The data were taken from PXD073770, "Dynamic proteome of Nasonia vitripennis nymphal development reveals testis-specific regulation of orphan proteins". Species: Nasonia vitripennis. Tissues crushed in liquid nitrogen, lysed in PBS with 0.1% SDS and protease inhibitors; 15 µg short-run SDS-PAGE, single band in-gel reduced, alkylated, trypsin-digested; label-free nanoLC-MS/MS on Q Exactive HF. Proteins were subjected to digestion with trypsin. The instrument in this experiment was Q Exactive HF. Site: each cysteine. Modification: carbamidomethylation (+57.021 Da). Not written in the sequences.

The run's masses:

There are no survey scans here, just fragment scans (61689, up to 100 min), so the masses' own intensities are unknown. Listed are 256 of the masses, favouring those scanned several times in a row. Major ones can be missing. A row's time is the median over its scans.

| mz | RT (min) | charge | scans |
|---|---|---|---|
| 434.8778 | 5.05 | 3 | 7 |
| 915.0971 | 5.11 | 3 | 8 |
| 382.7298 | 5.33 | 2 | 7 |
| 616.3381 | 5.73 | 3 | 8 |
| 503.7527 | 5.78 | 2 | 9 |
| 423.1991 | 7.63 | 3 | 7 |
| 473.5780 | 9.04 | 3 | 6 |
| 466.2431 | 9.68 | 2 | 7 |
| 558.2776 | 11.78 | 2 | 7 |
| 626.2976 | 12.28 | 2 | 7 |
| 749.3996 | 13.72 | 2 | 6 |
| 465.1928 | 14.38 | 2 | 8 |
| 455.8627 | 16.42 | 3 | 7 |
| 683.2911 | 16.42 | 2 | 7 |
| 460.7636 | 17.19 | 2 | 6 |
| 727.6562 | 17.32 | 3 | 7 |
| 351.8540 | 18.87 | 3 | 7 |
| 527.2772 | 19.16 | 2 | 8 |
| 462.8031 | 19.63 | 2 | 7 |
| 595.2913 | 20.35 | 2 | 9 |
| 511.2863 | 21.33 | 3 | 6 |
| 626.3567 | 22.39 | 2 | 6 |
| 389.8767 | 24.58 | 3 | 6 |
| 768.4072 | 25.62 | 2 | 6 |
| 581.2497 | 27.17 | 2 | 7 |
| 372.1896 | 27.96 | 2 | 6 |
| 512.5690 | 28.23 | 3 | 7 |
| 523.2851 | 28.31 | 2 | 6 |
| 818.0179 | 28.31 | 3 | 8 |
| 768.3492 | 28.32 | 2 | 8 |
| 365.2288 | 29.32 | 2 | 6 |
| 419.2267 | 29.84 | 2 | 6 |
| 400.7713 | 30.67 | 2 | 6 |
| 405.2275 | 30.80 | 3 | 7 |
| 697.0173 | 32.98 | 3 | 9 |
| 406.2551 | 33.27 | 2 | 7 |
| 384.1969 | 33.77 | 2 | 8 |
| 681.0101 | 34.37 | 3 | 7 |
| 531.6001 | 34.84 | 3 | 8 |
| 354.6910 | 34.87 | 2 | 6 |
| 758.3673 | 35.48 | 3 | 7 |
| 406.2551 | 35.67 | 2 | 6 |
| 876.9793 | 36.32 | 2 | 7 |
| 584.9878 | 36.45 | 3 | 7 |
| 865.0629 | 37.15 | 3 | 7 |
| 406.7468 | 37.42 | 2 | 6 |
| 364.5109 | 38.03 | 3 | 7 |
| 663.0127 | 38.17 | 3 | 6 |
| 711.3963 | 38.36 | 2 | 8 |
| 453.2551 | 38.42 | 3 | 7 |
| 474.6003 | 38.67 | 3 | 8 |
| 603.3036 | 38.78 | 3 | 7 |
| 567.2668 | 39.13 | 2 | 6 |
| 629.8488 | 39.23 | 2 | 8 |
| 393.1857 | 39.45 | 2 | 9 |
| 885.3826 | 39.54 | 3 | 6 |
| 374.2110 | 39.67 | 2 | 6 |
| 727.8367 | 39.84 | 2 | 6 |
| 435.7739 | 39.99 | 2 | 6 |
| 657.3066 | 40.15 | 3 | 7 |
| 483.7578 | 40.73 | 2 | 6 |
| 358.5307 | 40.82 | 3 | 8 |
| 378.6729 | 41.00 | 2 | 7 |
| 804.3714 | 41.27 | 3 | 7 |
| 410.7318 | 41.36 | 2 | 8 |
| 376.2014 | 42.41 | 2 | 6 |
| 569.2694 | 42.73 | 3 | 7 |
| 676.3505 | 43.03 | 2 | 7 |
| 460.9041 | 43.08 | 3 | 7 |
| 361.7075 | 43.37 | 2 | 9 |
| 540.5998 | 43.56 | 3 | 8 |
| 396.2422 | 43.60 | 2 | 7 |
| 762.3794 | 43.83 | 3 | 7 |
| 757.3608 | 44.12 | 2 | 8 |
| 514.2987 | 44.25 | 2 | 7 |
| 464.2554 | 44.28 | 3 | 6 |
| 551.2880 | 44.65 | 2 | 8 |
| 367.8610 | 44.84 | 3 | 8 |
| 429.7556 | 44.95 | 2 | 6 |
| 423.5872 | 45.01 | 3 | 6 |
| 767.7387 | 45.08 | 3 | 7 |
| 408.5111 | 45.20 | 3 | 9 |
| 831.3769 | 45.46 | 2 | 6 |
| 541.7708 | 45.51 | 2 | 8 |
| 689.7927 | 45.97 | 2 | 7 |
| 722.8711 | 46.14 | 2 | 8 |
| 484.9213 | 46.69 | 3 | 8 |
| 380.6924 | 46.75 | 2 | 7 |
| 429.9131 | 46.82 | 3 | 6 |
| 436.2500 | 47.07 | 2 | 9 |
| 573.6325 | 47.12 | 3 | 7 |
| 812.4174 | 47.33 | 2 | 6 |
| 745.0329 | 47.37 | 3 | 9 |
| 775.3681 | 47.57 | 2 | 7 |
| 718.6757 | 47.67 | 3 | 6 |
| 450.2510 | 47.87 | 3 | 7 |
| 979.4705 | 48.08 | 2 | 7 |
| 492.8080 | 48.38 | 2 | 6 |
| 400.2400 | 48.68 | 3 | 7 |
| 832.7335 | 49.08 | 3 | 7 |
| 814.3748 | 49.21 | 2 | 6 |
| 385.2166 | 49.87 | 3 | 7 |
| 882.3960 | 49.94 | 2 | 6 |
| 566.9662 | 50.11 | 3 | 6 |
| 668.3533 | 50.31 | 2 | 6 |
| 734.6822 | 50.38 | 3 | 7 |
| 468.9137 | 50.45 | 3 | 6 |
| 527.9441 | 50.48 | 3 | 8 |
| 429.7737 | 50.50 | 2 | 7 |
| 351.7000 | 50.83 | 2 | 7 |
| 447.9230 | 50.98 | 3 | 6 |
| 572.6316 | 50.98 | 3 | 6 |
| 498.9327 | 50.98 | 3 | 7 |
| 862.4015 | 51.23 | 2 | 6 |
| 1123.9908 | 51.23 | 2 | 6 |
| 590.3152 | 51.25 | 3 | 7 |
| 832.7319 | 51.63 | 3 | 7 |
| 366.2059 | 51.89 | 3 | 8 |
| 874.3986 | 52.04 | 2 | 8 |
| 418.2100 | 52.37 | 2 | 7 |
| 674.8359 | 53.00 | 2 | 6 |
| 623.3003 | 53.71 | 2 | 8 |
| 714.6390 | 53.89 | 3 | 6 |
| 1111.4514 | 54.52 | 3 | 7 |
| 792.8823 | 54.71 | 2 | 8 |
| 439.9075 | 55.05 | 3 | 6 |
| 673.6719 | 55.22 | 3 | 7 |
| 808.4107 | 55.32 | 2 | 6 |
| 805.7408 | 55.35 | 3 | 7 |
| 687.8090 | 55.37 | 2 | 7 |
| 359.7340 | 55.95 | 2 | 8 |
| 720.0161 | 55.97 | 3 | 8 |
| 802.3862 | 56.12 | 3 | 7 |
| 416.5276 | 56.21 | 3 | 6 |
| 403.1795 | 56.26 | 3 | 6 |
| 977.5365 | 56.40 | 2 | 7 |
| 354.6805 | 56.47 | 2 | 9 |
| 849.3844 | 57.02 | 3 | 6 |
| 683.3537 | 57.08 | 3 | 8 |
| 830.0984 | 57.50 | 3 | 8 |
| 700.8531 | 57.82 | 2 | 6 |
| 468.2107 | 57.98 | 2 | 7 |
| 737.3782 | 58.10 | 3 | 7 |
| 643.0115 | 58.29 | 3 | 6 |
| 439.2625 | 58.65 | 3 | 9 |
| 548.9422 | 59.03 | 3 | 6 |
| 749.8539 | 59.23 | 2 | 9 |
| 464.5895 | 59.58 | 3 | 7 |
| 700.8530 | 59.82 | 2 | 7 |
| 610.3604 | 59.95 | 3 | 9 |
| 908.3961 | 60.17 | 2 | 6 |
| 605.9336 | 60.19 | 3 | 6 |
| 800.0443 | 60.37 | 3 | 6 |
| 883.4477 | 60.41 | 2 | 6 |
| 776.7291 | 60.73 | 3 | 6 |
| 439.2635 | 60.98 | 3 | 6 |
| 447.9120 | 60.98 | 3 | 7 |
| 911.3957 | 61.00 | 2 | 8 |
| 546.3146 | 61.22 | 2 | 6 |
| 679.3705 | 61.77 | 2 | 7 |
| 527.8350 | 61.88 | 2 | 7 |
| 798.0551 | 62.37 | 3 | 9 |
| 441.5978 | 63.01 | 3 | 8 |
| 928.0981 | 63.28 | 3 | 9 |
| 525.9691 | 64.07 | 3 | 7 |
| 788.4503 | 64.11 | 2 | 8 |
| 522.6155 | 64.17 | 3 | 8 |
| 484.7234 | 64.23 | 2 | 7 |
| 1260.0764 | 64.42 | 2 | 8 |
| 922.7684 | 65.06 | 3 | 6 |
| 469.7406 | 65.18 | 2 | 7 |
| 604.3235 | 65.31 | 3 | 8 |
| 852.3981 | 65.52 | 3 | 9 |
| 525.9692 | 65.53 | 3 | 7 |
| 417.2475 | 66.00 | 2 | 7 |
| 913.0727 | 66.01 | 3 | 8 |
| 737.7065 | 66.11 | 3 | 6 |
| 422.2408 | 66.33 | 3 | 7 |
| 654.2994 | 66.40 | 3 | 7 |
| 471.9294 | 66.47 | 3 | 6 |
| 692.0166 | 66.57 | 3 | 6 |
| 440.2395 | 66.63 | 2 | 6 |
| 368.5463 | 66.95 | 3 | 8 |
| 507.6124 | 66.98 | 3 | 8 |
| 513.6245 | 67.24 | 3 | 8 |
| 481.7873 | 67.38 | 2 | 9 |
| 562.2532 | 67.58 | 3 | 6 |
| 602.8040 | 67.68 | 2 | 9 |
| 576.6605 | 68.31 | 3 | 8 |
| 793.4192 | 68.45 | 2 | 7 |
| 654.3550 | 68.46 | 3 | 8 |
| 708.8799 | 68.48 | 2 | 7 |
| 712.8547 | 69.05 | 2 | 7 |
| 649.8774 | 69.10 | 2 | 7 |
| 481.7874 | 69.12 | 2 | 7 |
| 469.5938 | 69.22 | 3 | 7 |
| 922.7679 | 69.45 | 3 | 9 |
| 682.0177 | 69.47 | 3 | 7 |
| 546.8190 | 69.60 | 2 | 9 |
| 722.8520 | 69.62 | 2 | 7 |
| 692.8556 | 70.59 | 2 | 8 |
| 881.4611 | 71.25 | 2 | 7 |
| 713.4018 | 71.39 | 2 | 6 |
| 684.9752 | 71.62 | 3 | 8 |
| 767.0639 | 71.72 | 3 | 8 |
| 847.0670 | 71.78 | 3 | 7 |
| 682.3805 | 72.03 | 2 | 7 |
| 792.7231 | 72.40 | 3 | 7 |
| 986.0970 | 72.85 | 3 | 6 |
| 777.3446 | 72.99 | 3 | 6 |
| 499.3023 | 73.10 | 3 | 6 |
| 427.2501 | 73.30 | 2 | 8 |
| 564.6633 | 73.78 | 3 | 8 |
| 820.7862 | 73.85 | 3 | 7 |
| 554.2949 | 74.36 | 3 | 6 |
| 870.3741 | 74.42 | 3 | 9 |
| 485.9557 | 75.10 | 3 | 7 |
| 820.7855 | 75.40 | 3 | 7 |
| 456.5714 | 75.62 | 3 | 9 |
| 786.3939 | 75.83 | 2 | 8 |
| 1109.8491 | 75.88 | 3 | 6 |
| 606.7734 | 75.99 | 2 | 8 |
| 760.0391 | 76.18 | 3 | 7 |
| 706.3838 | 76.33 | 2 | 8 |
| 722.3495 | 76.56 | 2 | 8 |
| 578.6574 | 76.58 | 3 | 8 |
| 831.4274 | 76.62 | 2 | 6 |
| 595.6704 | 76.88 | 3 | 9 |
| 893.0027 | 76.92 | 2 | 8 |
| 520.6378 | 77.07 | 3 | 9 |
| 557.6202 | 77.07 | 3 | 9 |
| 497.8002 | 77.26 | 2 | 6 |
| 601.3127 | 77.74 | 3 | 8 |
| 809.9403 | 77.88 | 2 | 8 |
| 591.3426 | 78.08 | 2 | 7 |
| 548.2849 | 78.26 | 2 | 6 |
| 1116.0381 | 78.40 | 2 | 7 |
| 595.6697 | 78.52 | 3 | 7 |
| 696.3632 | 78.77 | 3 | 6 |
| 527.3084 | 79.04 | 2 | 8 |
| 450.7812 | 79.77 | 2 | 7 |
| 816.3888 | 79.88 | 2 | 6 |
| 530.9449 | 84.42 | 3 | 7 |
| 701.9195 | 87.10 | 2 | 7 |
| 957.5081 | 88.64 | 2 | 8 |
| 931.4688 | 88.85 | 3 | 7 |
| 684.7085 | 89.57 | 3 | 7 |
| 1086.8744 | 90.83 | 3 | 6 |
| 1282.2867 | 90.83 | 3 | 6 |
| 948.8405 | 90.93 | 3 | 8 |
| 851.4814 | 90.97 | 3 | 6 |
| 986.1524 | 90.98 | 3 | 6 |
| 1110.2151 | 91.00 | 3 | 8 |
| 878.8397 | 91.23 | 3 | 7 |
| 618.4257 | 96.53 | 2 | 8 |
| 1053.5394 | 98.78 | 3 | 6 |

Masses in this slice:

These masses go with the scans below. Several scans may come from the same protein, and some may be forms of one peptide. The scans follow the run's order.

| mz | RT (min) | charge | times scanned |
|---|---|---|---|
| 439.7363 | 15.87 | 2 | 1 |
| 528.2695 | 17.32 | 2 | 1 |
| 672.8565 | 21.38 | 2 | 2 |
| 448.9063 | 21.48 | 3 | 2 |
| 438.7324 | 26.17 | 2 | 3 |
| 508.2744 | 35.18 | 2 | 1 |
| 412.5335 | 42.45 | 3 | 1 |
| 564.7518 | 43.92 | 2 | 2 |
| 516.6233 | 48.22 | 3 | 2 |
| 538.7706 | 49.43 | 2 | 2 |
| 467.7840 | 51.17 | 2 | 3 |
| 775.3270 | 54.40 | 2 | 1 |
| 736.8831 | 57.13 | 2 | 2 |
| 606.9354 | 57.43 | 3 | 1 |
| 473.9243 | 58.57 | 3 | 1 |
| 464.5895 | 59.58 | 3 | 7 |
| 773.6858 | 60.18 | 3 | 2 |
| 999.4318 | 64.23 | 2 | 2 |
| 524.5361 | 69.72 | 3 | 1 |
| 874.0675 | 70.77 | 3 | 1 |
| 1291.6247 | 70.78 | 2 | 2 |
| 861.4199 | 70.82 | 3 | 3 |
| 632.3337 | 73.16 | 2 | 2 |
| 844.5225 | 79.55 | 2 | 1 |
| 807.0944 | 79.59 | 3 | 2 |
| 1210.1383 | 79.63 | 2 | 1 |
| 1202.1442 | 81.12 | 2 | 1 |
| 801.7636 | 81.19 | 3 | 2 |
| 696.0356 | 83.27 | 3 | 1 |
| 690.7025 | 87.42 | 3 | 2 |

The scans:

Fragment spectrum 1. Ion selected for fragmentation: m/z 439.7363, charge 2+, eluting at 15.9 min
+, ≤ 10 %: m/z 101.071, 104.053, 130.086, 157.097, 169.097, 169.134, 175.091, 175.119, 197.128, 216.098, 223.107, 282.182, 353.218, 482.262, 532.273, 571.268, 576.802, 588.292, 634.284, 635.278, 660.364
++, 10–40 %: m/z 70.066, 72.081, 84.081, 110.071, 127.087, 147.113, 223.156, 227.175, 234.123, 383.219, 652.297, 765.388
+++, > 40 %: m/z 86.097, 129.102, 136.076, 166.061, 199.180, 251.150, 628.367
Peaks accounted for: 147.113 [y1] | 652.297 [y5] | 765.388 [y6] | 227.175 [b2] | 129.102 [y1-H2O] | 130.086 [y1-NH3] | 634.284 [y5-H2O] | 635.278 [y5-NH3] | 199.180 [a2] | 84.081 [immonium K-NH3] | 86.097 [immonium L/I] | 101.071 [immonium Q] | 104.053 [immonium M]
Candidates, best first:
  LLQM(+15.99)TEK [confident]
From: Uncharacterized protein (A0A7M7Q3P4)

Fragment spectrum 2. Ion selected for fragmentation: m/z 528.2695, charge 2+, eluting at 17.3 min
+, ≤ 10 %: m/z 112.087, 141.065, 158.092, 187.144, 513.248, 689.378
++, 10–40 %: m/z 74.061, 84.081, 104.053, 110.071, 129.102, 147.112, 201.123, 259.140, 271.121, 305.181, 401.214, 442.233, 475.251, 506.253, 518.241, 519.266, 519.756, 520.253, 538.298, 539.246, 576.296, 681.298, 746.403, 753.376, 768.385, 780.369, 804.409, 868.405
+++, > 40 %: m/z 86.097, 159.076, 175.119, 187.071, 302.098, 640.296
Peaks accounted for: 175.119 [y1] | 538.298 [y4] | 768.385 [y6] | 518.241 [b4] | 681.298 [b5] | 780.369 [b6] | 158.092 [y1-NH3] | 259.140 [y2-NH3] | 271.121 [b2-NH3] | 519.266 [prec-H2O++] | 519.756 [prec-NH3++] | 74.061 [immonium T] | 104.053 [immonium M] | 112.087 [immonium R-NH3] | 520.253 [prec-NH3++ 13C]
Candidates, best first:
  MRTEYVTR [confident]
From: Uncharacterized protein (A0A7M7Q3P4)
Apparently also in the isolation window: DADLTSM(+15.99)SAK, charge 2, m/z 527.74; its peaks: 147.112 [y1] | 187.071 [b2] | 302.098 [b3] | 305.181 [y3] | 539.246 [y5] | 640.296 [y6] | 753.376 [y7] | 868.405 [y8]

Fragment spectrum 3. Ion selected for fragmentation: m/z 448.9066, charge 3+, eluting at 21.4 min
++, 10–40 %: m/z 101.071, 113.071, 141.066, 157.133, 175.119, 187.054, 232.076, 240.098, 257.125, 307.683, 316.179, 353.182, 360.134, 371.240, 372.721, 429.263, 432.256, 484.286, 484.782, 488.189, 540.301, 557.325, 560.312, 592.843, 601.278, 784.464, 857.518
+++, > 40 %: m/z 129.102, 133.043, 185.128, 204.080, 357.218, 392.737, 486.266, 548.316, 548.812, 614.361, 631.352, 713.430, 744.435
Peaks accounted for: 175.119 [y1] | 432.256 [y3] | 560.312 [y4] | 631.352 [y5] | 316.179 [y5++] | 744.435 [y6] | 372.721 [y6++] | 857.518 [y7] | 429.263 [y7++] | 557.325 [y9++] | 592.843 [y10++] | 232.076 [b2] | 360.134 [b3] | 488.189 [b4] | 601.278 [b5] | 484.286 [y8-H2O++] | 484.782 [y8-NH3++] | 548.316 [y9-H2O++] | 548.812 [y9-NH3++] | 133.043 [a1] | 204.080 [a2] | 157.133 [int. LA-CO] | 185.128 [int. LA] | 257.125 [int. QQ] | 101.071 [immonium Q]
Candidates, best first:
  CAQQLLAQKER [confident]
From: Uncharacterized protein (A0A7M7Q3P4)

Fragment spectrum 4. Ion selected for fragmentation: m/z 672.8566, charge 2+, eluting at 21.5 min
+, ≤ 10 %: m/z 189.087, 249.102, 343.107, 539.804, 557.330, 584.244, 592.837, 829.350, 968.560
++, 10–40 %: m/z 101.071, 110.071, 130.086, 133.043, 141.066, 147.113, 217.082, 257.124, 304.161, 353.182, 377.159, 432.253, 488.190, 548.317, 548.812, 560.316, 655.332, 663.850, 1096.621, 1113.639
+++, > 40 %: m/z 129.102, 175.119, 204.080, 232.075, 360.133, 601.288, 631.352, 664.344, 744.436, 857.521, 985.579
The same neutral mass as scan 3, at another charge and at about the same time. The peaks in common include scan 3's b4, y1, y3, y4, y5, y6, y7 and y10++.
Peaks accounted for: 175.119 [y1] | 304.161 [y2] | 432.253 [y3] | 560.316 [y4] | 631.352 [y5] | 744.436 [y6] | 857.521 [y7] | 985.579 [y8] | 1113.639 [y9] | 592.837 [y10++] | 232.075 [b2] | 360.133 [b3] | 488.190 [b4] | 968.560 [y8-NH3] | 1096.621 [y9-NH3] | 548.317 [y9-H2O++] | 548.812 [y9-NH3++] | 343.107 [b3-NH3] | 584.244 [b5-NH3] | 133.043 [a1] | 204.080 [a2] | 663.850 [prec-H2O++] | 664.344 [prec-NH3++] | 257.124 [int. QQ] | 101.071 [immonium Q]
Candidates, best first:
  CAQQLLAQKER [confident]
From: Uncharacterized protein (A0A7M7Q3P4)

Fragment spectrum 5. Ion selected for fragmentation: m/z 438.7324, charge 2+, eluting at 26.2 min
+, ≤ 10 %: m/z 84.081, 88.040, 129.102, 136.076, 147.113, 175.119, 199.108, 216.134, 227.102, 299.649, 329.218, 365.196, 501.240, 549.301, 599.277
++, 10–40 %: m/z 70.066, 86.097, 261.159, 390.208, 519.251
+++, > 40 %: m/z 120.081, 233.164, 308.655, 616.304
Peaks accounted for: 175.119 [y1] | 390.208 [y3] | 519.251 [y4] | 616.304 [y5] | 308.655 [y5++] | 365.196 [y6++] | 261.159 [b2] | 501.240 [y4-H2O] | 599.277 [y5-NH3] | 299.649 [y5-H2O++] | 233.164 [a2] | 199.108 [int. PE-CO] | 227.102 [int. PE] | 70.066 [immonium P] | 86.097 [immonium L/I] | 120.081 [immonium F]
Candidates, best first:
  FLPENTR [confident]
From: Uncharacterized protein (A0A7M7Q3P4)

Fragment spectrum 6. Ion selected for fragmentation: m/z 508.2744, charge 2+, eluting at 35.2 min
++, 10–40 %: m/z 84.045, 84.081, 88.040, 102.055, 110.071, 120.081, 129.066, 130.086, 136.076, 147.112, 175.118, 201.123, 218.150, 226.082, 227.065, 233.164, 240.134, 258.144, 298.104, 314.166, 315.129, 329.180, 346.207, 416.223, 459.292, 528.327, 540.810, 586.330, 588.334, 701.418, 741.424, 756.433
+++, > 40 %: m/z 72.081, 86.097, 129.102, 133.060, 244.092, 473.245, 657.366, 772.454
Peaks accounted for: 147.112 [y1] | 218.150 [y2] | 346.207 [y3] | 459.292 [y4] | 588.334 [y5] | 701.418 [y6] | 772.454 [y7] | 244.092 [b2] | 315.129 [b3] | 129.102 [y1-H2O] | 130.086 [y1-NH3] | 201.123 [y2-NH3] | 329.180 [y3-NH3] | 226.082 [b2-H2O] | 227.065 [b2-NH3] | 298.104 [b3-NH3] | 88.040 [a1] | 84.045 [immonium E-H2O] | 84.081 [immonium K-NH3] | 86.097 [immonium L/I] | 102.055 [immonium E]
Candidates, best first:
  DQALELQAK [confident]
From: Uncharacterized protein (A0A7M7Q3P4)
Apparently also in the isolation window: GTVVAIGPGSR, charge 2, m/z 507.29; its peaks: 175.118 [y1] | 258.144 [b3] | 416.223 [y4] | 473.245 [y5] | 586.330 [y6] | 657.366 [y7] | 756.433 [y8]

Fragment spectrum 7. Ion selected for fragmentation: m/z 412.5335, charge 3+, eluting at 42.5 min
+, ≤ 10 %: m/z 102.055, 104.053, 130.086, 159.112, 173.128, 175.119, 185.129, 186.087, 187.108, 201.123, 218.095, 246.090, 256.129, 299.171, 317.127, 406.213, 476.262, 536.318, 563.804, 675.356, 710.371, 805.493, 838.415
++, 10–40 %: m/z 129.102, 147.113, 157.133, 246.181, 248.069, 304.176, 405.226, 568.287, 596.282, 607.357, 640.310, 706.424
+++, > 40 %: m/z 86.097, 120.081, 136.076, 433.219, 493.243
Peaks accounted for: 147.113 [y1] | 246.181 [y2] | 406.213 [y3] | 493.243 [y4] | 640.310 [y5] | 304.176 [b2] | 433.219 [b3] | 596.282 [b4] | 129.102 [y1-H2O] | 130.086 [y1-NH3] | 405.226 [a3] | 568.287 [a4] | 248.069 [int. SC] | 102.055 [immonium E] | 120.081 [immonium F] | 136.076 [immonium Y]
Candidates, best first:
  RFEYFSCVK [confident]
From: Uncharacterized protein (A0A7M7Q3P4)
Apparently also in the isolation window: LANMVVAFNKK, charge 3, m/z 412.24; its peaks: 185.129 [b2] | 299.171 [b3] | 536.318 [y4] | 607.357 [y5] | 706.424 [y6] | 805.493 [y7]

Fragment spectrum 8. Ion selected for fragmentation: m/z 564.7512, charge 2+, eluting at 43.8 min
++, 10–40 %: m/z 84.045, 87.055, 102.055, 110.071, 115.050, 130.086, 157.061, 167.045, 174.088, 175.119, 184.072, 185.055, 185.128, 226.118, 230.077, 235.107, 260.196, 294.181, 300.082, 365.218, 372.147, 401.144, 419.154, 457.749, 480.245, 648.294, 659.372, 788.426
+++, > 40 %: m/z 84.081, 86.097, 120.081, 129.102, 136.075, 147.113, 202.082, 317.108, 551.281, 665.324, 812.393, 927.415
Peaks accounted for: 147.113 [y1] | 294.181 [y2] | 365.218 [y3] | 480.245 [y4] | 551.281 [y5] | 665.324 [y6] | 812.393 [y7] | 927.415 [y8] | 202.082 [b2] | 317.108 [b3] | 129.102 [y1-H2O] | 130.086 [y1-NH3] | 648.294 [y6-NH3] | 184.072 [b2-H2O] | 185.055 [b2-NH3] | 300.082 [b3-NH3] | 174.088 [a2] | 230.077 [int. ND] | 84.081 [immonium K-NH3] | 87.055 [immonium N] | 120.081 [immonium F]
Candidates, best first:
  SNDFNADAFK [confident]
From: Uncharacterized protein (A0A7M7Q3P4)

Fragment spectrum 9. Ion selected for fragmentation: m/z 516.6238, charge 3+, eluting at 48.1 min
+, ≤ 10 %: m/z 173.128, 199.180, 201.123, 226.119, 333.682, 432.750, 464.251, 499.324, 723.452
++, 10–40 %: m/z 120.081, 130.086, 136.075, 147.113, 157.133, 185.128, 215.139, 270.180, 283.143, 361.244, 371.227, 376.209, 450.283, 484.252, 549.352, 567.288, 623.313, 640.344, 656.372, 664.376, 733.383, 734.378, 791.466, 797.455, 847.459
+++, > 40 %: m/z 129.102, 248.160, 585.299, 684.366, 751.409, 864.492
Peaks accounted for: 147.113 [y1] | 450.283 [y3] | 549.352 [y4] | 664.376 [y5] | 751.409 [y6] | 376.209 [y6++] | 864.492 [y7] | 432.750 [y7++] | 484.252 [b4] | 585.299 [b5] | 684.366 [b6] | 797.455 [b7] | 129.102 [y1-H2O] | 130.086 [y1-NH3] | 734.378 [y6-NH3] | 847.459 [y7-NH3] | 567.288 [b5-H2O] | 333.682 [b6-H2O++] | 656.372 [a6] | 173.128 [int. TV-CO] | 201.123 [int. TV] | 120.081 [immonium F]
Candidates, best first:
  RTPETVISDVFRK [confident]
From: Uncharacterized protein (A0A7M7Q3P4)

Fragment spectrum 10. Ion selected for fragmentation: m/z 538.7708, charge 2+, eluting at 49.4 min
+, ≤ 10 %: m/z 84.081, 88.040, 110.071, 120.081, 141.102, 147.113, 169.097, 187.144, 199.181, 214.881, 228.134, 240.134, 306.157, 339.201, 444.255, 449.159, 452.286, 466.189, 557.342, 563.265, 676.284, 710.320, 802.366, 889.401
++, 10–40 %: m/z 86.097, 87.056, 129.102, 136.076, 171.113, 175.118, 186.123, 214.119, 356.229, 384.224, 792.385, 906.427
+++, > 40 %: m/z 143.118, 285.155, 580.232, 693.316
Peaks accounted for: 175.118 [y1] | 306.157 [y2] | 466.189 [y3] | 580.232 [y4] | 693.316 [y5] | 792.385 [y6] | 906.427 [y7] | 171.113 [b2] | 285.155 [b3] | 384.224 [b4] | 449.159 [y3-NH3] | 676.284 [y5-NH3] | 889.401 [y7-NH3] | 143.118 [a2] | 356.229 [a4] | 186.123 [int. NV-CO] | 214.119 [int. NV] | 228.134 [int. LN] | 86.097 [immonium L/I] | 87.056 [immonium N]
Candidates, best first:
  GLNVINCMR [confident]
From: Uncharacterized protein (A0A7M7Q3P4)

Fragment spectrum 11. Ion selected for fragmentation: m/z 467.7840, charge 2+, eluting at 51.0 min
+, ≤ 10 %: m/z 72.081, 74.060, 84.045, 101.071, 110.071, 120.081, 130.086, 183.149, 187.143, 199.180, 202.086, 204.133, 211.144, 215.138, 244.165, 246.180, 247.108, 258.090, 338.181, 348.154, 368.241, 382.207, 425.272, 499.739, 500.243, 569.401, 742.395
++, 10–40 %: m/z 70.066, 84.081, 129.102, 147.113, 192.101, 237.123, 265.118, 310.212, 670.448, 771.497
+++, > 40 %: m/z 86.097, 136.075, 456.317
Peaks accounted for: 147.113 [y1] | 246.180 [y2] | 456.317 [y4] | 569.401 [y5] | 670.448 [y6] | 771.497 [y7] | 265.118 [b2] | 129.102 [y1-H2O] | 130.086 [y1-NH3] | 247.108 [b2-H2O] | 348.154 [b3-H2O] | 237.123 [a2] | 183.149 [int. LP-CO] | 187.143 [int. TL-CO] | 211.144 [int. LP] | 215.138 [int. TL] | 310.212 [int. PLV] | 425.272 [int. TLPL] | 70.066 [immonium P] | 72.081 [immonium V] | 74.060 [immonium T] | 84.081 [immonium K-NH3] | 86.097 [immonium L/I] | 136.075 [immonium Y]
Candidates, best first:
  YTTLPLVK [confident]
From: Uncharacterized protein (A0A7M7Q3P4)

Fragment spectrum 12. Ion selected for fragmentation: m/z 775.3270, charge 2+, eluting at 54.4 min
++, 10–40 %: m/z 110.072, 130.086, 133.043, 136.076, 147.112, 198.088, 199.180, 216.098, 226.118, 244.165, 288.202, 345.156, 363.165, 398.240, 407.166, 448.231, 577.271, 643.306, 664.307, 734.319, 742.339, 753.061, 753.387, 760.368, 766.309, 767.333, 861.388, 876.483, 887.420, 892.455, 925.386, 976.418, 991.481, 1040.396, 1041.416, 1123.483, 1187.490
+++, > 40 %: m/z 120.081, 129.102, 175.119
Peaks accounted for: 175.119 [y1] | 288.202 [y2] | 448.231 [y3] | 577.271 [y4] | 664.307 [y5] | 925.386 [y7] | 1040.396 [y8] | 1187.490 [y9] | 216.098 [b2] | 363.165 [b3] | 861.388 [y7-CH4SO] | 976.418 [y8-CH4SO] | 1123.483 [y9-CH4SO] | 198.088 [b2-H2O] | 345.156 [b3-H2O] | 766.309 [prec-H2O++] | 120.081 [immonium F] | 133.043 [immonium C(cam)]
Candidates, best first:
  QSFFDNM(+15.99)SECIR [confident]
From: Uncharacterized protein (A0A7M7Q3P4)

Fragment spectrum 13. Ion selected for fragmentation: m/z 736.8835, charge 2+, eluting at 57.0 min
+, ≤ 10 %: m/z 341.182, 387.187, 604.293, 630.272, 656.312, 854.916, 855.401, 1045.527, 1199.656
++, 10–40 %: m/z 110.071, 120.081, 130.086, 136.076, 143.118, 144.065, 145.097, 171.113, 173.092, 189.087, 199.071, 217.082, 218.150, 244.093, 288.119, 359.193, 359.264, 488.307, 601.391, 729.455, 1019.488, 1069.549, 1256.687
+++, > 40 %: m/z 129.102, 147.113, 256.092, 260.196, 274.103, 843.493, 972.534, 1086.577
Peaks accounted for: 147.113 [y1] | 260.196 [y2] | 359.264 [y3] | 488.307 [y4] | 601.391 [y5] | 729.455 [y6] | 843.493 [y7] | 972.534 [y8] | 1086.577 [y9] | 1199.656 [y10] | 1256.687 [y11] | 217.082 [b2] | 274.103 [b3] | 387.187 [b4] | 630.272 [b6] | 129.102 [y1-H2O] | 130.086 [y1-NH3] | 1069.549 [y9-NH3] | 199.071 [b2-H2O] | 256.092 [b3-H2O] | 189.087 [a2] | 359.193 [a4] | 143.118 [int. GL-CO] | 171.113 [int. GL] | 244.093 [int. NE]
Candidates, best first:
  DTGLNENQIEVIK [confident]
From: Uncharacterized protein (A0A7M7Q3P4)

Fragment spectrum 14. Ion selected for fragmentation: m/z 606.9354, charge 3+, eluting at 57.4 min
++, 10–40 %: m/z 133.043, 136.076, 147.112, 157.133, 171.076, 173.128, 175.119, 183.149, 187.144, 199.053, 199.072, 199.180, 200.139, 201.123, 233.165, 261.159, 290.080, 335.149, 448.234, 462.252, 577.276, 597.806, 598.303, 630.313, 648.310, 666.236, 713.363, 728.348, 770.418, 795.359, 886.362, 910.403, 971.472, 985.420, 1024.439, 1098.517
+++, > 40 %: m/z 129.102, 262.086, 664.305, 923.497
Compared with scan 12, the neutral mass is about 269.14 Da heavier. Recurring here: that scan's y1, y3, y4 and y5.
Peaks accounted for: 175.119 [y1] | 448.234 [y3] | 577.276 [y4] | 664.305 [y5] | 795.359 [y6] | 648.310 [b5] | 910.403 [b7] | 1024.439 [b8] | 133.043 [immonium C(cam)]
Candidates, best first:
  ERQSFFDNMSECIR [confident]
From: Uncharacterized protein (A0A7M7Q3P4)

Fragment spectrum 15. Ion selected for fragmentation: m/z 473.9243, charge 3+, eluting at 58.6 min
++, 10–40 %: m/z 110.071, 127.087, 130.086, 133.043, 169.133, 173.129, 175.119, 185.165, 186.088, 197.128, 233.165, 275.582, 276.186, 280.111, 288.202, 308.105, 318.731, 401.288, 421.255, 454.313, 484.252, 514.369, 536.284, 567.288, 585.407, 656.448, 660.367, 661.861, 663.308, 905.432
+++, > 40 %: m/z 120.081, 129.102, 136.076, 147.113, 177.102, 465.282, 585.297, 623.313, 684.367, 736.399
Against scan 9, this peptide measures about 128.10 Da lighter. Shared peaks include that scan's b4, b5 and b6. Moved by the same mass: scan 9's y4 to 421.255 (y3 here), y5 to 536.284 (y4 here), y6 to 623.313 (y5 here), y7 to 736.399 (y6 here).
Peaks accounted for: 175.119 [y1] | 421.255 [y3] | 536.284 [y4] | 623.313 [y5] | 736.399 [y6] | 484.252 [b4] | 585.297 [b5] | 684.367 [b6] | 567.288 [b5-H2O] | 120.081 [immonium F]
Candidates, best first:
  RTPETVISDVFR [confident]
From: Uncharacterized protein (A0A7M7Q3P4)
Apparently also in the isolation window: QYAALLLR, charge 2, m/z 474.29; its peaks: 288.202 [y2] | 401.288 [y3] | 514.369 [y4] | 585.407 [y5] | 656.448 [y6] | 660.367 [b6]

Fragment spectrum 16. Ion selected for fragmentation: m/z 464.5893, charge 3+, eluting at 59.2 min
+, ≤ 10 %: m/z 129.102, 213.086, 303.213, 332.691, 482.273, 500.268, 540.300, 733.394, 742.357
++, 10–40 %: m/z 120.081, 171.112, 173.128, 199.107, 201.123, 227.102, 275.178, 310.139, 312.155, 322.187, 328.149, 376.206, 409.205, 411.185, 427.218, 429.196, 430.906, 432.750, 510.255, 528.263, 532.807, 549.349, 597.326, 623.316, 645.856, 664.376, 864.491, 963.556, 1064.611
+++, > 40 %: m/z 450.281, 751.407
Compared with scan 9, this peptide measures about 156.10 Da lighter. Recurring here: scan 9's y3, y4, y5, y6, y6++, y7 and y7++. Shifted by that mass: that scan's b4 to 328.149 (b3 here), b5 to 429.196 (b4 here), b6 to 528.263 (b5 here).
Peaks accounted for: 303.213 [y2] | 450.281 [y3] | 549.349 [y4] | 275.178 [y4++] | 664.376 [y5] | 332.691 [y5++] | 751.407 [y6] | 376.206 [y6++] | 864.491 [y7] | 432.750 [y7++] | 963.556 [y8] | 1064.611 [y9] | 532.807 [y9++] | 597.326 [y10++] | 645.856 [y11++] | 430.906 [y11+++] | 199.107 [b2] | 328.149 [b3] | 429.196 [b4] | 528.263 [b5] | 129.102 [y1-H2O] | 733.394 [y6-H2O] | 310.139 [b3-H2O] | 411.185 [b4-H2O] | 510.255 [b5-H2O] | 171.112 [a2] | 500.268 [a5] | 173.128 [int. TV-CO] | 201.123 [int. TV] | 227.102 [int. PE] | 427.218 [int. PETV] | 540.300 [int. PETVI] | 120.081 [immonium F]
Candidates, best first:
  TPETVISDVFRK [confident]
From: Uncharacterized protein (A0A7M7Q3P4)

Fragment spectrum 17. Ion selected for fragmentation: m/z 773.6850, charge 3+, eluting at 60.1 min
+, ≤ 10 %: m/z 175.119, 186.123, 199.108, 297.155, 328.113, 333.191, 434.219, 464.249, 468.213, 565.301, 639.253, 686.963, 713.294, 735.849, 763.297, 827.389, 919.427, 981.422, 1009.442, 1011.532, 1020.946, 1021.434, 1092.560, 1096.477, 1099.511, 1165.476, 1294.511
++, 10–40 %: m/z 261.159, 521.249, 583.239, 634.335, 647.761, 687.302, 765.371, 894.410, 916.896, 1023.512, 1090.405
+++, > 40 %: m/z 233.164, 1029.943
Compared with scan 5, this peptide measures about 1442.58 Da heavier. The peaks in common include that scan's b2 and y1. Shifted by that mass, divided by the ion's charge: that scan's y5++ to 1029.943 (y17++ here).
Peaks accounted for: 175.119 [y1] | 434.219 [y3] | 521.249 [y4] | 634.335 [y5] | 765.371 [y6] | 894.410 [y7] | 1009.442 [y8] | 1096.477 [y9] | 916.896 [y15++] | 981.422 [y16++] | 1029.943 [y17++] | 686.963 [y17+++] | 261.159 [b2] | 1020.946 [y17-H2O++] | 1021.434 [y17-NH3++] | 233.164 [a2] | 687.302 [y17+++ 13C]
Candidates, best first:
  FLPENTRDSYSDEMLSCVR [confident]
From: Uncharacterized protein (A0A7M7Q3P4)

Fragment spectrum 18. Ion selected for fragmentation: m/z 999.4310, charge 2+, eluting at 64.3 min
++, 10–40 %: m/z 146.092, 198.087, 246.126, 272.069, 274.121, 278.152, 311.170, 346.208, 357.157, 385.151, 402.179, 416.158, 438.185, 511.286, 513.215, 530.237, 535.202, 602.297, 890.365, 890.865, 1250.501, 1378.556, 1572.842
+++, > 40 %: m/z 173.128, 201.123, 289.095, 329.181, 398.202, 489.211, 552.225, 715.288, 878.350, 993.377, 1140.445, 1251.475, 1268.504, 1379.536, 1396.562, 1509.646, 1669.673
Peaks accounted for: 278.152 [y2] | 438.185 [y3] | 552.225 [y4] | 715.288 [y5] | 878.350 [y6] | 993.377 [y7] | 1140.445 [y8] | 1268.504 [y9] | 1396.562 [y10] | 1509.646 [y11] | 1669.673 [y12] | 201.123 [b2] | 329.181 [b3] | 489.211 [b4] | 602.297 [b5] | 535.202 [y4-NH3] | 1250.501 [y9-H2O] | 1251.475 [y9-NH3] | 1378.556 [y10-H2O] | 1379.536 [y10-NH3] | 890.365 [y13-H2O++] | 890.865 [y13-NH3++] | 311.170 [b3-H2O] | 173.128 [a2] | 246.126 [int. CI-CO] | 274.121 [int. CI] | 289.095 [int. QC] | 402.179 [int. QCI] | 530.237 [int. QCIQ]
Candidates, best first:
  TVQCIQQFDYYNCMK [confident]
From: Uncharacterized protein (A0A7M7Q3P4)

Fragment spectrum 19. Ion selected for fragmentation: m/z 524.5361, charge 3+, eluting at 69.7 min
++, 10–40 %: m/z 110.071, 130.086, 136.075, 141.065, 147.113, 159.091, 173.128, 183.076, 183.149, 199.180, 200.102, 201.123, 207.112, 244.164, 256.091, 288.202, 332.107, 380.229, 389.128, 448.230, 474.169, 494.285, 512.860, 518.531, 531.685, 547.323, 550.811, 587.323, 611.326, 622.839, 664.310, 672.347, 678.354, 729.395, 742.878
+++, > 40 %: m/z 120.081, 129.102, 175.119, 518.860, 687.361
Peaks accounted for: 175.119 [y1] | 288.202 [y2] | 448.230 [y3] | 664.310 [y5] | 531.685 [y8++] | 518.531 [prec-H2O+++] | 518.860 [prec-NH3+++] | 120.081 [immonium F]
Candidates, best first:
  QSFFDNMSECIR plus a calcium ion in place of two protons (+37.947 Da), site not determined [tentative]
From: Uncharacterized protein (A0A7M7Q3P4), if the peptide is right

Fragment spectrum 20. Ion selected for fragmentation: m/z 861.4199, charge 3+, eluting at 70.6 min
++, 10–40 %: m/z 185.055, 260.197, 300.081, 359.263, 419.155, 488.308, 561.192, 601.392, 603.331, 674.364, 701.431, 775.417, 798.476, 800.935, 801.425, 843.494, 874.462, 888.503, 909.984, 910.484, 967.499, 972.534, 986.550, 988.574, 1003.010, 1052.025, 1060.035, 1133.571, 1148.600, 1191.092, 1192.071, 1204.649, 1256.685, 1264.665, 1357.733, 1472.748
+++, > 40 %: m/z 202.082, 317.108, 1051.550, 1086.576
Against scan 13, the neutral mass is about 1109.49 Da heavier. Shared peaks include scan 13's y2, y3, y4, y5, y7, y8, y9 and y11.
Peaks accounted for: 260.197 [y2] | 359.263 [y3] | 488.308 [y4] | 601.392 [y5] | 843.494 [y7] | 972.534 [y8] | 1086.576 [y9] | 1256.685 [y11] | 1357.733 [y12] | 1472.748 [y13] | 800.935 [y14++] | 874.462 [y15++] | 909.984 [y16++] | 967.499 [y17++] | 1003.010 [y18++] | 1060.035 [y19++] | 1133.571 [y20++] | 1191.092 [y21++] | 202.082 [b2] | 317.108 [b3] | 185.055 [b2-NH3] | 300.081 [b3-NH3] | 561.192 [b5-NH3] | 910.484 [y16++ 13C]
Candidates, best first:
  SNDFNADAFKDTGLNENQIEVIK [confident]
From: Uncharacterized protein (A0A7M7Q3P4)

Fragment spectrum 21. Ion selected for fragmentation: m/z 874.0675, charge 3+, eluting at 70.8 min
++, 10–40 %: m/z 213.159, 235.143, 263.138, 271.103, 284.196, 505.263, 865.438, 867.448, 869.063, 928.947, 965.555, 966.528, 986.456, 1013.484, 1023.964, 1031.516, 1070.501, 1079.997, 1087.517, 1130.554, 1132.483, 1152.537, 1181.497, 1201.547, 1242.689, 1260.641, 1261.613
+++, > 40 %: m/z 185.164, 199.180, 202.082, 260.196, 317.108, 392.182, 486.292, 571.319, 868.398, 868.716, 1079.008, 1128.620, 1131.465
Peaks accounted for: 260.196 [y2] | 928.947 [y16++] | 986.456 [y17++] | 1079.008 [y19++] | 1152.537 [y20++] | 202.082 [b2] | 317.108 [b3] | 1131.465 [b20++] | 1013.484 [y18-NH3++] | 1070.501 [y19-NH3++] | 1201.547 [y21-NH3++] | 868.398 [prec-NH3+++]
Candidates, best first:
  SNDFNADAFKDTGLNENQIEVIK with a calcium ion in place of two protons (+37.947 Da); the site is not settled [tentative]
From: Uncharacterized protein (A0A7M7Q3P4), if the peptide is right

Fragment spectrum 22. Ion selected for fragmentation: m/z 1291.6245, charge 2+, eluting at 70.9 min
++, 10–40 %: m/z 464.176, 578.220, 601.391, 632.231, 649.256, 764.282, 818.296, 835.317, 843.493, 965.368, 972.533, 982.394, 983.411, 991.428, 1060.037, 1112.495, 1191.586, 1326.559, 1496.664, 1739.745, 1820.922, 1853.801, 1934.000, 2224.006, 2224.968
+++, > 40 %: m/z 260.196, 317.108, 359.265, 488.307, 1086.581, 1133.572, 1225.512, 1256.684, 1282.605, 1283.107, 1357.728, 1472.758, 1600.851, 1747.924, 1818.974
The same neutral mass as scan 20, at another charge and at about the same time. Shared peaks include that scan's y7, y8, y9, y11, y12, y13, y19++ and y20++.
Peaks accounted for: 260.196 [y2] | 359.265 [y3] | 488.307 [y4] | 601.391 [y5] | 843.493 [y7] | 972.533 [y8] | 1086.581 [y9] | 1256.684 [y11] | 1357.728 [y12] | 1472.758 [y13] | 1600.851 [y14] | 1747.924 [y15] | 1818.974 [y16] | 1934.000 [y17] | 1060.037 [y19++] | 1133.572 [y20++] | 317.108 [b3] | 464.176 [b4] | 578.220 [b5] | 649.256 [b6] | 764.282 [b7] | 835.317 [b8] | 982.394 [b9] | 1225.512 [b11] | 1326.559 [b12] | 1496.664 [b14] | 1739.745 [b16] | 1853.801 [b17] | 991.428 [b18++] | 1112.495 [b20++] | 632.231 [b6-NH3] | 818.296 [b8-NH3] | 965.368 [b9-NH3] | 1282.605 [prec-H2O++] | 1283.107 [prec-NH3++]
Candidates, best first:
  SNDFNADAFKDTGLNENQIEVIK [confident]
From: Uncharacterized protein (A0A7M7Q3P4)

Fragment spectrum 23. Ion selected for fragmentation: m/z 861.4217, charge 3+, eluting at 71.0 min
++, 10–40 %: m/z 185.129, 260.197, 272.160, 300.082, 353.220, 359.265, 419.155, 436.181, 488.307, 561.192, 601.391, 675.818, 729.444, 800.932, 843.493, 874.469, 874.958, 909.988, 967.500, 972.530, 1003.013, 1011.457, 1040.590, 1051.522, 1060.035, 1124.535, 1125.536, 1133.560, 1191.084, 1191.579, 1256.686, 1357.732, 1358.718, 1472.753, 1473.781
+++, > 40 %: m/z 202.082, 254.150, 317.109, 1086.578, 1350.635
The same precursor as scan 20 and at about the same time. Recurring here: scan 20's y14++, y15++, y16++, y17++, y18++, y19++, y20++ and y21++.
Peaks accounted for: 260.197 [y2] | 359.265 [y3] | 488.307 [y4] | 601.391 [y5] | 729.444 [y6] | 843.493 [y7] | 972.530 [y8] | 1086.578 [y9] | 1256.686 [y11] | 1357.732 [y12] | 1472.753 [y13] | 800.932 [y14++] | 874.469 [y15++] | 909.988 [y16++] | 967.500 [y17++] | 1003.013 [y18++] | 1060.035 [y19++] | 1133.560 [y20++] | 1191.084 [y21++] | 202.082 [b2] | 317.109 [b3] | 1051.522 [y19-NH3++] | 300.082 [b3-NH3] | 561.192 [b5-NH3] | 254.150 [int. TGL-H2O] | 272.160 [int. TGL] | 1191.579 [y21++ 13C]
Candidates, best first:
  SNDFNADAFKDTGLNENQIEVIK [confident]
From: Uncharacterized protein (A0A7M7Q3P4)

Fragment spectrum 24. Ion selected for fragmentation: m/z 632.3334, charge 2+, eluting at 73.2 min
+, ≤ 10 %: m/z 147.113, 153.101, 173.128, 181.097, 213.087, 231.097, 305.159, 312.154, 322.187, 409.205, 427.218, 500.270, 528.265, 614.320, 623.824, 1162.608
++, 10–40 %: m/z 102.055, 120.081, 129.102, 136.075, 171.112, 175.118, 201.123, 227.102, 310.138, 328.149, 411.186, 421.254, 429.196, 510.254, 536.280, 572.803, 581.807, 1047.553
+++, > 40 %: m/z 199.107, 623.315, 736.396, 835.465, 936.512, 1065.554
Relative to scan 16, this peptide measures about 128.09 Da lighter. The peaks in common include scan 16's b2, b3, b4 and b5. Moved by the same mass: scan 16's y2 to 175.118 (y1 here), y3 to 322.187 (y2 here), y4 to 421.254 (y3 here), y5 to 536.280 (y4 here), y6 to 623.315 (y5 here).
Peaks accounted for: 175.118 [y1] | 322.187 [y2] | 421.254 [y3] | 536.280 [y4] | 623.315 [y5] | 736.396 [y6] | 835.465 [y7] | 936.512 [y8] | 1065.554 [y9] | 1162.608 [y10] | 581.807 [y10++] | 199.107 [b2] | 328.149 [b3] | 429.196 [b4] | 528.265 [b5] | 305.159 [y2-NH3] | 1047.553 [y9-H2O] | 572.803 [y10-H2O++] | 181.097 [b2-H2O] | 310.138 [b3-H2O] | 411.186 [b4-H2O] | 510.254 [b5-H2O] | 171.112 [a2] | 500.270 [a5] | 173.128 [int. TV-CO] | 201.123 [int. TV] | 213.087 [int. ET-H2O] | 227.102 [int. PE] | 231.097 [int. ET] | 427.218 [int. PETV] | 102.055 [immonium E] | 120.081 [immonium F]
Candidates, best first:
  TPETVISDVFR [confident]
From: Uncharacterized protein (A0A7M7Q3P4)

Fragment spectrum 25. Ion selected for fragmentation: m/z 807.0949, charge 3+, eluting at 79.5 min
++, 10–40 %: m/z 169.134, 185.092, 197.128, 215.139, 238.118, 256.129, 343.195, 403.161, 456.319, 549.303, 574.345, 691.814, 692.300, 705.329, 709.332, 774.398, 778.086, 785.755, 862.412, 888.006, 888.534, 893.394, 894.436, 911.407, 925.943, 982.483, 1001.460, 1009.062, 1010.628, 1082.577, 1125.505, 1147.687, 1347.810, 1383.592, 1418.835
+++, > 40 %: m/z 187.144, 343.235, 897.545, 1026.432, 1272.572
Peaks accounted for: 343.235 [y3] | 456.319 [y4] | 897.545 [y8] | 1010.628 [y9] | 1147.687 [y10] | 574.345 [y10++] | 1347.810 [y12] | 1418.835 [y13] | 888.006 [y16++] | 1009.062 [y18++] | 1082.577 [y19++] | 778.086 [y21+++] | 185.092 [b2] | 256.129 [b3] | 403.161 [b4] | 705.329 [b13++] | 925.943 [b17++] | 982.483 [b18++] | 238.118 [b3-H2O] | 169.134 [int. PV-CO] | 197.128 [int. PV]
Candidates, best first:
  SPAM(+15.99)NQDQIASIHLAEQLLPVK [confident]
From: Uncharacterized protein (A0A7M7Q3P4)

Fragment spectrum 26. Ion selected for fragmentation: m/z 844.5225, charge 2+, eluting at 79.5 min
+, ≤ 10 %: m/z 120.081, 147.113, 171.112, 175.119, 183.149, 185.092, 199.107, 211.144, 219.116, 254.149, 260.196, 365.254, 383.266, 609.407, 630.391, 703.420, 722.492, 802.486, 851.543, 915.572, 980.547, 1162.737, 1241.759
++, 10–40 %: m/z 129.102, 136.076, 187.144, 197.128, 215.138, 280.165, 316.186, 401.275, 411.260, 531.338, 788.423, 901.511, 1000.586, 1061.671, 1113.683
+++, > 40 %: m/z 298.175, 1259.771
Peaks accounted for: 147.113 [y1] | 260.196 [y2] | 609.407 [y5] | 722.492 [y6] | 1061.671 [y9] | 531.338 [y9++] | 1259.771 [y11] | 630.391 [y11++] | 215.138 [b2] | 316.186 [b3] | 129.102 [y1-H2O] | 1241.759 [y11-H2O] | 197.128 [b2-H2O] | 298.175 [b3-H2O] | 411.260 [b4-H2O] | 187.144 [a2] | 171.112 [int. PT-CO] | 183.149 [int. LP-CO] | 199.107 [int. PT] | 211.144 [int. LP]
Candidates, best first:
  ITTLPTPIELHLVIK [confident]
From: Uncharacterized protein (A0A7M7Q3P4)

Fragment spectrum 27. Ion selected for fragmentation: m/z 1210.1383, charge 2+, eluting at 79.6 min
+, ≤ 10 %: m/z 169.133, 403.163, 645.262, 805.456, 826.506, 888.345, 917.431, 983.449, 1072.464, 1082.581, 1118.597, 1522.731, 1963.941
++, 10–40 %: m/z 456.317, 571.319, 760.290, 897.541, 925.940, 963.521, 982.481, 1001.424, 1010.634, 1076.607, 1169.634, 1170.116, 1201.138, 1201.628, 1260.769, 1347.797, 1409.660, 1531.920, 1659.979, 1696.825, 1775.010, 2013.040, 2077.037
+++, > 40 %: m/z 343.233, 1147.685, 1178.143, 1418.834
Same neutral mass as scan 25, at another charge and at about the same time. Recurring here: that scan's y3, y4, y8, y9, y10, y12, y13 and y19++.
Peaks accounted for: 343.233 [y3] | 456.317 [y4] | 826.506 [y7] | 897.541 [y8] | 1010.634 [y9] | 1147.685 [y10] | 1260.769 [y11] | 1347.797 [y12] | 1418.834 [y13] | 1531.920 [y14] | 1659.979 [y15] | 1775.010 [y16] | 1082.581 [y19++] | 403.163 [b4] | 645.262 [b6] | 760.290 [b7] | 888.345 [b8] | 1001.424 [b9] | 1072.464 [b10] | 1409.660 [b13] | 1522.731 [b14] | 925.940 [b17++] | 1963.941 [b18] | 982.481 [b18++] | 2077.037 [b19] | 917.431 [b17-NH3++] | 2013.040 [b19-CH4SO] | 1178.143 [prec-CH4SO++] | 1201.138 [prec-H2O++] | 1201.628 [prec-NH3++]
Candidates, best first:
  SPAM(+15.99)NQDQIASIHLAEQLLPVK [confident]
From: Uncharacterized protein (A0A7M7Q3P4)

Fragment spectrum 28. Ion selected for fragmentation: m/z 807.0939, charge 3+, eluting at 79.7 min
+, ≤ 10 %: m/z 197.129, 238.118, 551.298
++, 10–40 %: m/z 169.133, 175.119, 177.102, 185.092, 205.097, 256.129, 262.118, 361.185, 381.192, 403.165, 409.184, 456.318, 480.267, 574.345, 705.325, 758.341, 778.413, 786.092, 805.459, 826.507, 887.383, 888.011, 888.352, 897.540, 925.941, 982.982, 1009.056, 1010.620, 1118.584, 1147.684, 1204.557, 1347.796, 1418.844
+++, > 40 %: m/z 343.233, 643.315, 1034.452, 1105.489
Same neutral mass as scan 27, in a different charge state and at about the same time. The peaks in common include that scan's y3, y4, y7, y8, y9, y10, y12 and y13.
Peaks accounted for: 343.233 [y3] | 456.318 [y4] | 826.507 [y7] | 897.540 [y8] | 1010.620 [y9] | 1147.684 [y10] | 574.345 [y10++] | 1347.796 [y12] | 1418.844 [y13] | 888.011 [y16++] | 1009.056 [y18++] | 185.092 [b2] | 256.129 [b3] | 403.165 [b4] | 888.352 [b8] | 705.325 [b13++] | 925.941 [b17++] | 238.118 [b3-H2O] | 169.133 [int. PV-CO] | 197.129 [int. PV]
Candidates, best first:
  SPAM(+15.99)NQDQIASIHLAEQLLPVK [confident]
From: Uncharacterized protein (A0A7M7Q3P4)
Apparently also in the isolation window: GFGFVAFEDPNAADR, charge 2, m/z 806.87; its peaks: 175.119 [y1] | 205.097 [b2] | 262.118 [b3] | 361.185 [y3] | 409.184 [b4] | 643.315 [y6] | 758.341 [y7] | 887.383 [y8] | 1034.452 [y9] | 1105.489 [y10] | 1204.557 [y11]

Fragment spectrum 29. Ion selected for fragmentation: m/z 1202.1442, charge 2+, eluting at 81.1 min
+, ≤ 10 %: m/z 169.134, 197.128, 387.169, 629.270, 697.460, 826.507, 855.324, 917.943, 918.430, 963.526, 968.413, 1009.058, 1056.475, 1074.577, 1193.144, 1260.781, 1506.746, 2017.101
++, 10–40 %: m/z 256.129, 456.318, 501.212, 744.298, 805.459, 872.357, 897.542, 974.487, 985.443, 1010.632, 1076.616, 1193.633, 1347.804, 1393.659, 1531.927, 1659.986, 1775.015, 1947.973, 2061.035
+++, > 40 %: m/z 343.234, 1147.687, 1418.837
Against scan 28, this peptide measures about 15.99 Da lighter. Shared peaks include scan 28's y4, y7, y8, y9, y10, y12, y13 and y18++. Moved by the same mass, divided by the ion's charge: scan 28's b4 to 387.169, b8 to 872.357, b17++ to 917.943.
Peaks accounted for: 343.234 [y3] | 456.318 [y4] | 697.460 [y6] | 826.507 [y7] | 897.542 [y8] | 1010.632 [y9] | 1147.687 [y10] | 1260.781 [y11] | 1347.804 [y12] | 1418.837 [y13] | 1531.927 [y14] | 1659.986 [y15] | 1775.015 [y16] | 2017.101 [y18] | 1009.058 [y18++] | 1074.577 [y19++] | 256.129 [b3] | 387.169 [b4] | 501.212 [b5] | 629.270 [b6] | 744.298 [b7] | 872.357 [b8] | 985.443 [b9] | 1056.475 [b10] | 1393.659 [b13] | 1506.746 [b14] | 917.943 [b17++] | 1947.973 [b18] | 974.487 [b18++] | 2061.035 [b19] | 855.324 [b8-NH3] | 968.413 [b9-NH3] | 1193.144 [prec-H2O++] | 1193.633 [prec-NH3++] | 169.134 [int. PV-CO] | 197.128 [int. PV]
Candidates, best first:
  SPAMNQDQIASIHLAEQLLPVK [confident]
From: Uncharacterized protein (A0A7M7Q3P4)

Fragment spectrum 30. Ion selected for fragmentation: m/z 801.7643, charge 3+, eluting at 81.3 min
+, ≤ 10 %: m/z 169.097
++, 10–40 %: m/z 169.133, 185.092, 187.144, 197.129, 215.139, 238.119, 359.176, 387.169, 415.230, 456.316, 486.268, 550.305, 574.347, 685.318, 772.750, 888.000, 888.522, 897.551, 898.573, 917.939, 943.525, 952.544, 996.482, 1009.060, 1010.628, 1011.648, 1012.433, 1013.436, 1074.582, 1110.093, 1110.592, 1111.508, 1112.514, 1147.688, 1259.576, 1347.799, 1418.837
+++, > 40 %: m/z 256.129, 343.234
Same neutral mass as scan 29, at another charge and at about the same time. The peaks in common include that scan's y4, y8, y9, y10, y12, y13, y18++ and y19++.
Peaks accounted for: 343.234 [y3] | 456.316 [y4] | 897.551 [y8] | 1010.628 [y9] | 1147.688 [y10] | 574.347 [y10++] | 1347.799 [y12] | 1418.837 [y13] | 888.000 [y16++] | 1009.060 [y18++] | 1074.582 [y19++] | 1110.093 [y20++] | 772.750 [y21+++] | 185.092 [b2] | 256.129 [b3] | 387.169 [b4] | 917.939 [b17++] | 943.525 [y17-NH3++] | 238.119 [b3-H2O] | 359.176 [a4] | 169.097 [int. PA] | 169.133 [int. PV-CO] | 197.129 [int. PV] | 1110.592 [y20++ 13C]
Candidates, best first:
  SPAMNQDQIASIHLAEQLLPVK [confident]
From: Uncharacterized protein (A0A7M7Q3P4)

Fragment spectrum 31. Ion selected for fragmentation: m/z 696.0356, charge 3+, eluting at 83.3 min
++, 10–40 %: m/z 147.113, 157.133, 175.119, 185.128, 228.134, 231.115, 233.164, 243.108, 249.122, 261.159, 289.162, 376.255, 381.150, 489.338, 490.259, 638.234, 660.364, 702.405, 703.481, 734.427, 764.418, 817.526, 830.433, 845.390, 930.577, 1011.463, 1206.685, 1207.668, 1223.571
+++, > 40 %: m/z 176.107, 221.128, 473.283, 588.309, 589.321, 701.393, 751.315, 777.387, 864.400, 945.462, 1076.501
Peaks accounted for: 147.113 [y1] | 376.255 [y3] | 489.338 [y4] | 703.481 [y6] | 817.526 [y7] | 1206.685 [y10] | 249.122 [b2] | 231.115 [b2-H2O] | 221.128 [a2]
Candidates, best first:
  FTENQFLEM(+15.99)LNTIITKK [fairly confident]
From: Uncharacterized protein (A0A7M7Q3P4)
Apparently also in the isolation window: DHQPCIIFMDEIDAIGGR, charge 3, m/z 696.33; its peaks: 175.119 [y1] | 289.162 [y3] | 381.150 [b3] | 473.283 [y5] | 588.309 [y6] | 638.234 [b5] | 701.393 [y7] | 751.315 [b6] | 830.433 [y8] | 864.400 [b7] | 945.462 [y9] | 1011.463 [b8] | 1076.501 [y10] | 1223.571 [y11]

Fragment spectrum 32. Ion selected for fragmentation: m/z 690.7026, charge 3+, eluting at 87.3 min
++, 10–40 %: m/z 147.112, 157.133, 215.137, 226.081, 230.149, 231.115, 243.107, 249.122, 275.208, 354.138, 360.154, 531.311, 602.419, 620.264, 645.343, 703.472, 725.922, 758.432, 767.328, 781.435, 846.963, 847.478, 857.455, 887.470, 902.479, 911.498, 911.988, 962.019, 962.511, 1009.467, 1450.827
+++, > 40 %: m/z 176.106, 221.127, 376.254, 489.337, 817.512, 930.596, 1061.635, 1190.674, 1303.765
Compared with scan 31, the neutral mass is about 16.00 Da lighter. The peaks in common include that scan's b2, y1, y3, y4, y6 and y7. Shifted by that mass: scan 31's y10 to 1190.674.
Peaks accounted for: 147.112 [y1] | 275.208 [y2] | 376.254 [y3] | 489.337 [y4] | 602.419 [y5] | 703.472 [y6] | 817.512 [y7] | 930.596 [y8] | 1061.635 [y9] | 1190.674 [y10] | 1303.765 [y11] | 1450.827 [y12] | 725.922 [y12++] | 846.963 [y14++] | 911.498 [y15++] | 962.019 [y16++] | 249.122 [b2] | 620.264 [b5] | 767.328 [b6] | 1009.467 [b8] | 962.511 [b16++] | 781.435 [y13-NH3++] | 902.479 [y15-H2O++] | 231.115 [b2-H2O] | 360.154 [b3-H2O] | 221.127 [a2] | 215.137 [int. TI] | 230.149 [int. TK] | 243.107 [int. NQ]
Candidates, best first:
  FTENQFLEMLNTIITKK [confident]
From: Uncharacterized protein (A0A7M7Q3P4)

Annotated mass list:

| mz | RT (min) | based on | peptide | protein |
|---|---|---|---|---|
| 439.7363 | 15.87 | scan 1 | LLQM(+15.99)TEK | Uncharacterized protein (A0A7M7Q3P4) |
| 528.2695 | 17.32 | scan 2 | MRTEYVTR | Uncharacterized protein (A0A7M7Q3P4) |
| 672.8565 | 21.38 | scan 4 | CAQQLLAQKER | Uncharacterized protein (A0A7M7Q3P4) |
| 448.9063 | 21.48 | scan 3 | CAQQLLAQKER | Uncharacterized protein (A0A7M7Q3P4) |
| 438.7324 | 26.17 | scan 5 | FLPENTR | Uncharacterized protein (A0A7M7Q3P4) |
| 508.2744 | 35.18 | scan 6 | DQALELQAK | Uncharacterized protein (A0A7M7Q3P4) |
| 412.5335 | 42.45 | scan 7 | RFEYFSCVK | Uncharacterized protein (A0A7M7Q3P4) |
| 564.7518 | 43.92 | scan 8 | SNDFNADAFK | Uncharacterized protein (A0A7M7Q3P4) |
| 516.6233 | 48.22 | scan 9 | RTPETVISDVFRK | Uncharacterized protein (A0A7M7Q3P4) |
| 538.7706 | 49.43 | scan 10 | GLNVINCMR | Uncharacterized protein (A0A7M7Q3P4) |
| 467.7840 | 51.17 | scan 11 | YTTLPLVK | Uncharacterized protein (A0A7M7Q3P4) |
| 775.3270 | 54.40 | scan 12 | QSFFDNM(+15.99)SECIR | Uncharacterized protein (A0A7M7Q3P4) |
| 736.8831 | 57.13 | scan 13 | DTGLNENQIEVIK | Uncharacterized protein (A0A7M7Q3P4) |
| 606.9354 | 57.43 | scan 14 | ERQSFFDNMSECIR | Uncharacterized protein (A0A7M7Q3P4) |
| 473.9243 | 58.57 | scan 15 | RTPETVISDVFR | Uncharacterized protein (A0A7M7Q3P4) |
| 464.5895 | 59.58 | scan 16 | TPETVISDVFRK | Uncharacterized protein (A0A7M7Q3P4) |
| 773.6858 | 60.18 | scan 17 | FLPENTRDSYSDEMLSCVR | Uncharacterized protein (A0A7M7Q3P4) |
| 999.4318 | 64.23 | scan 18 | TVQCIQQFDYYNCMK | Uncharacterized protein (A0A7M7Q3P4) |
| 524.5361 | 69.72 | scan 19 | QSFFDNMSECIR plus a calcium ion in place of two protons (+37.947 Da), site not determined (only a guess) | Uncharacterized protein (A0A7M7Q3P4), if the peptide is right |
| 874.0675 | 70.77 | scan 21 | SNDFNADAFKDTGLNENQIEVIK plus a calcium ion in place of two protons (+37.947 Da), site not determined (only a guess) | Uncharacterized protein (A0A7M7Q3P4), if the peptide is right |
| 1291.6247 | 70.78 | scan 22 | SNDFNADAFKDTGLNENQIEVIK | Uncharacterized protein (A0A7M7Q3P4) |
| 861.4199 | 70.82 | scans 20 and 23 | SNDFNADAFKDTGLNENQIEVIK | Uncharacterized protein (A0A7M7Q3P4) |
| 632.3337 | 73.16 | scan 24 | TPETVISDVFR | Uncharacterized protein (A0A7M7Q3P4) |
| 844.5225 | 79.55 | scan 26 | ITTLPTPIELHLVIK | Uncharacterized protein (A0A7M7Q3P4) |
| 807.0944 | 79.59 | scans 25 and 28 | SPAM(+15.99)NQDQIASIHLAEQLLPVK | Uncharacterized protein (A0A7M7Q3P4) |
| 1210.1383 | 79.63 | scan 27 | SPAM(+15.99)NQDQIASIHLAEQLLPVK | Uncharacterized protein (A0A7M7Q3P4) |
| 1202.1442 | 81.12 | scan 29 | SPAMNQDQIASIHLAEQLLPVK | Uncharacterized protein (A0A7M7Q3P4) |
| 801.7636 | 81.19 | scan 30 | SPAMNQDQIASIHLAEQLLPVK | Uncharacterized protein (A0A7M7Q3P4) |
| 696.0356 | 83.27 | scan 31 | FTENQFLEM(+15.99)LNTIITKK | Uncharacterized protein (A0A7M7Q3P4) |
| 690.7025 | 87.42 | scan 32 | FTENQFLEMLNTIITKK | Uncharacterized protein (A0A7M7Q3P4) |

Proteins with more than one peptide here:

- Scans 1, 2, 3, 4, 5, 6, 7, 8, 9, 10, 11, 12, 13, 14, 15, 16, 17, 18, 20, 22, 23, 24, 25, 26, 27, 28, 29, 30, 31 and 32: 22 peptides of Uncharacterized protein (A0A7M7Q3P4). These scans cover residues 329-337, 361-377, 382-436, 536-570, 628-640 and 648-715 of its 2013 residues. Scans 19 and 21 may belong here too.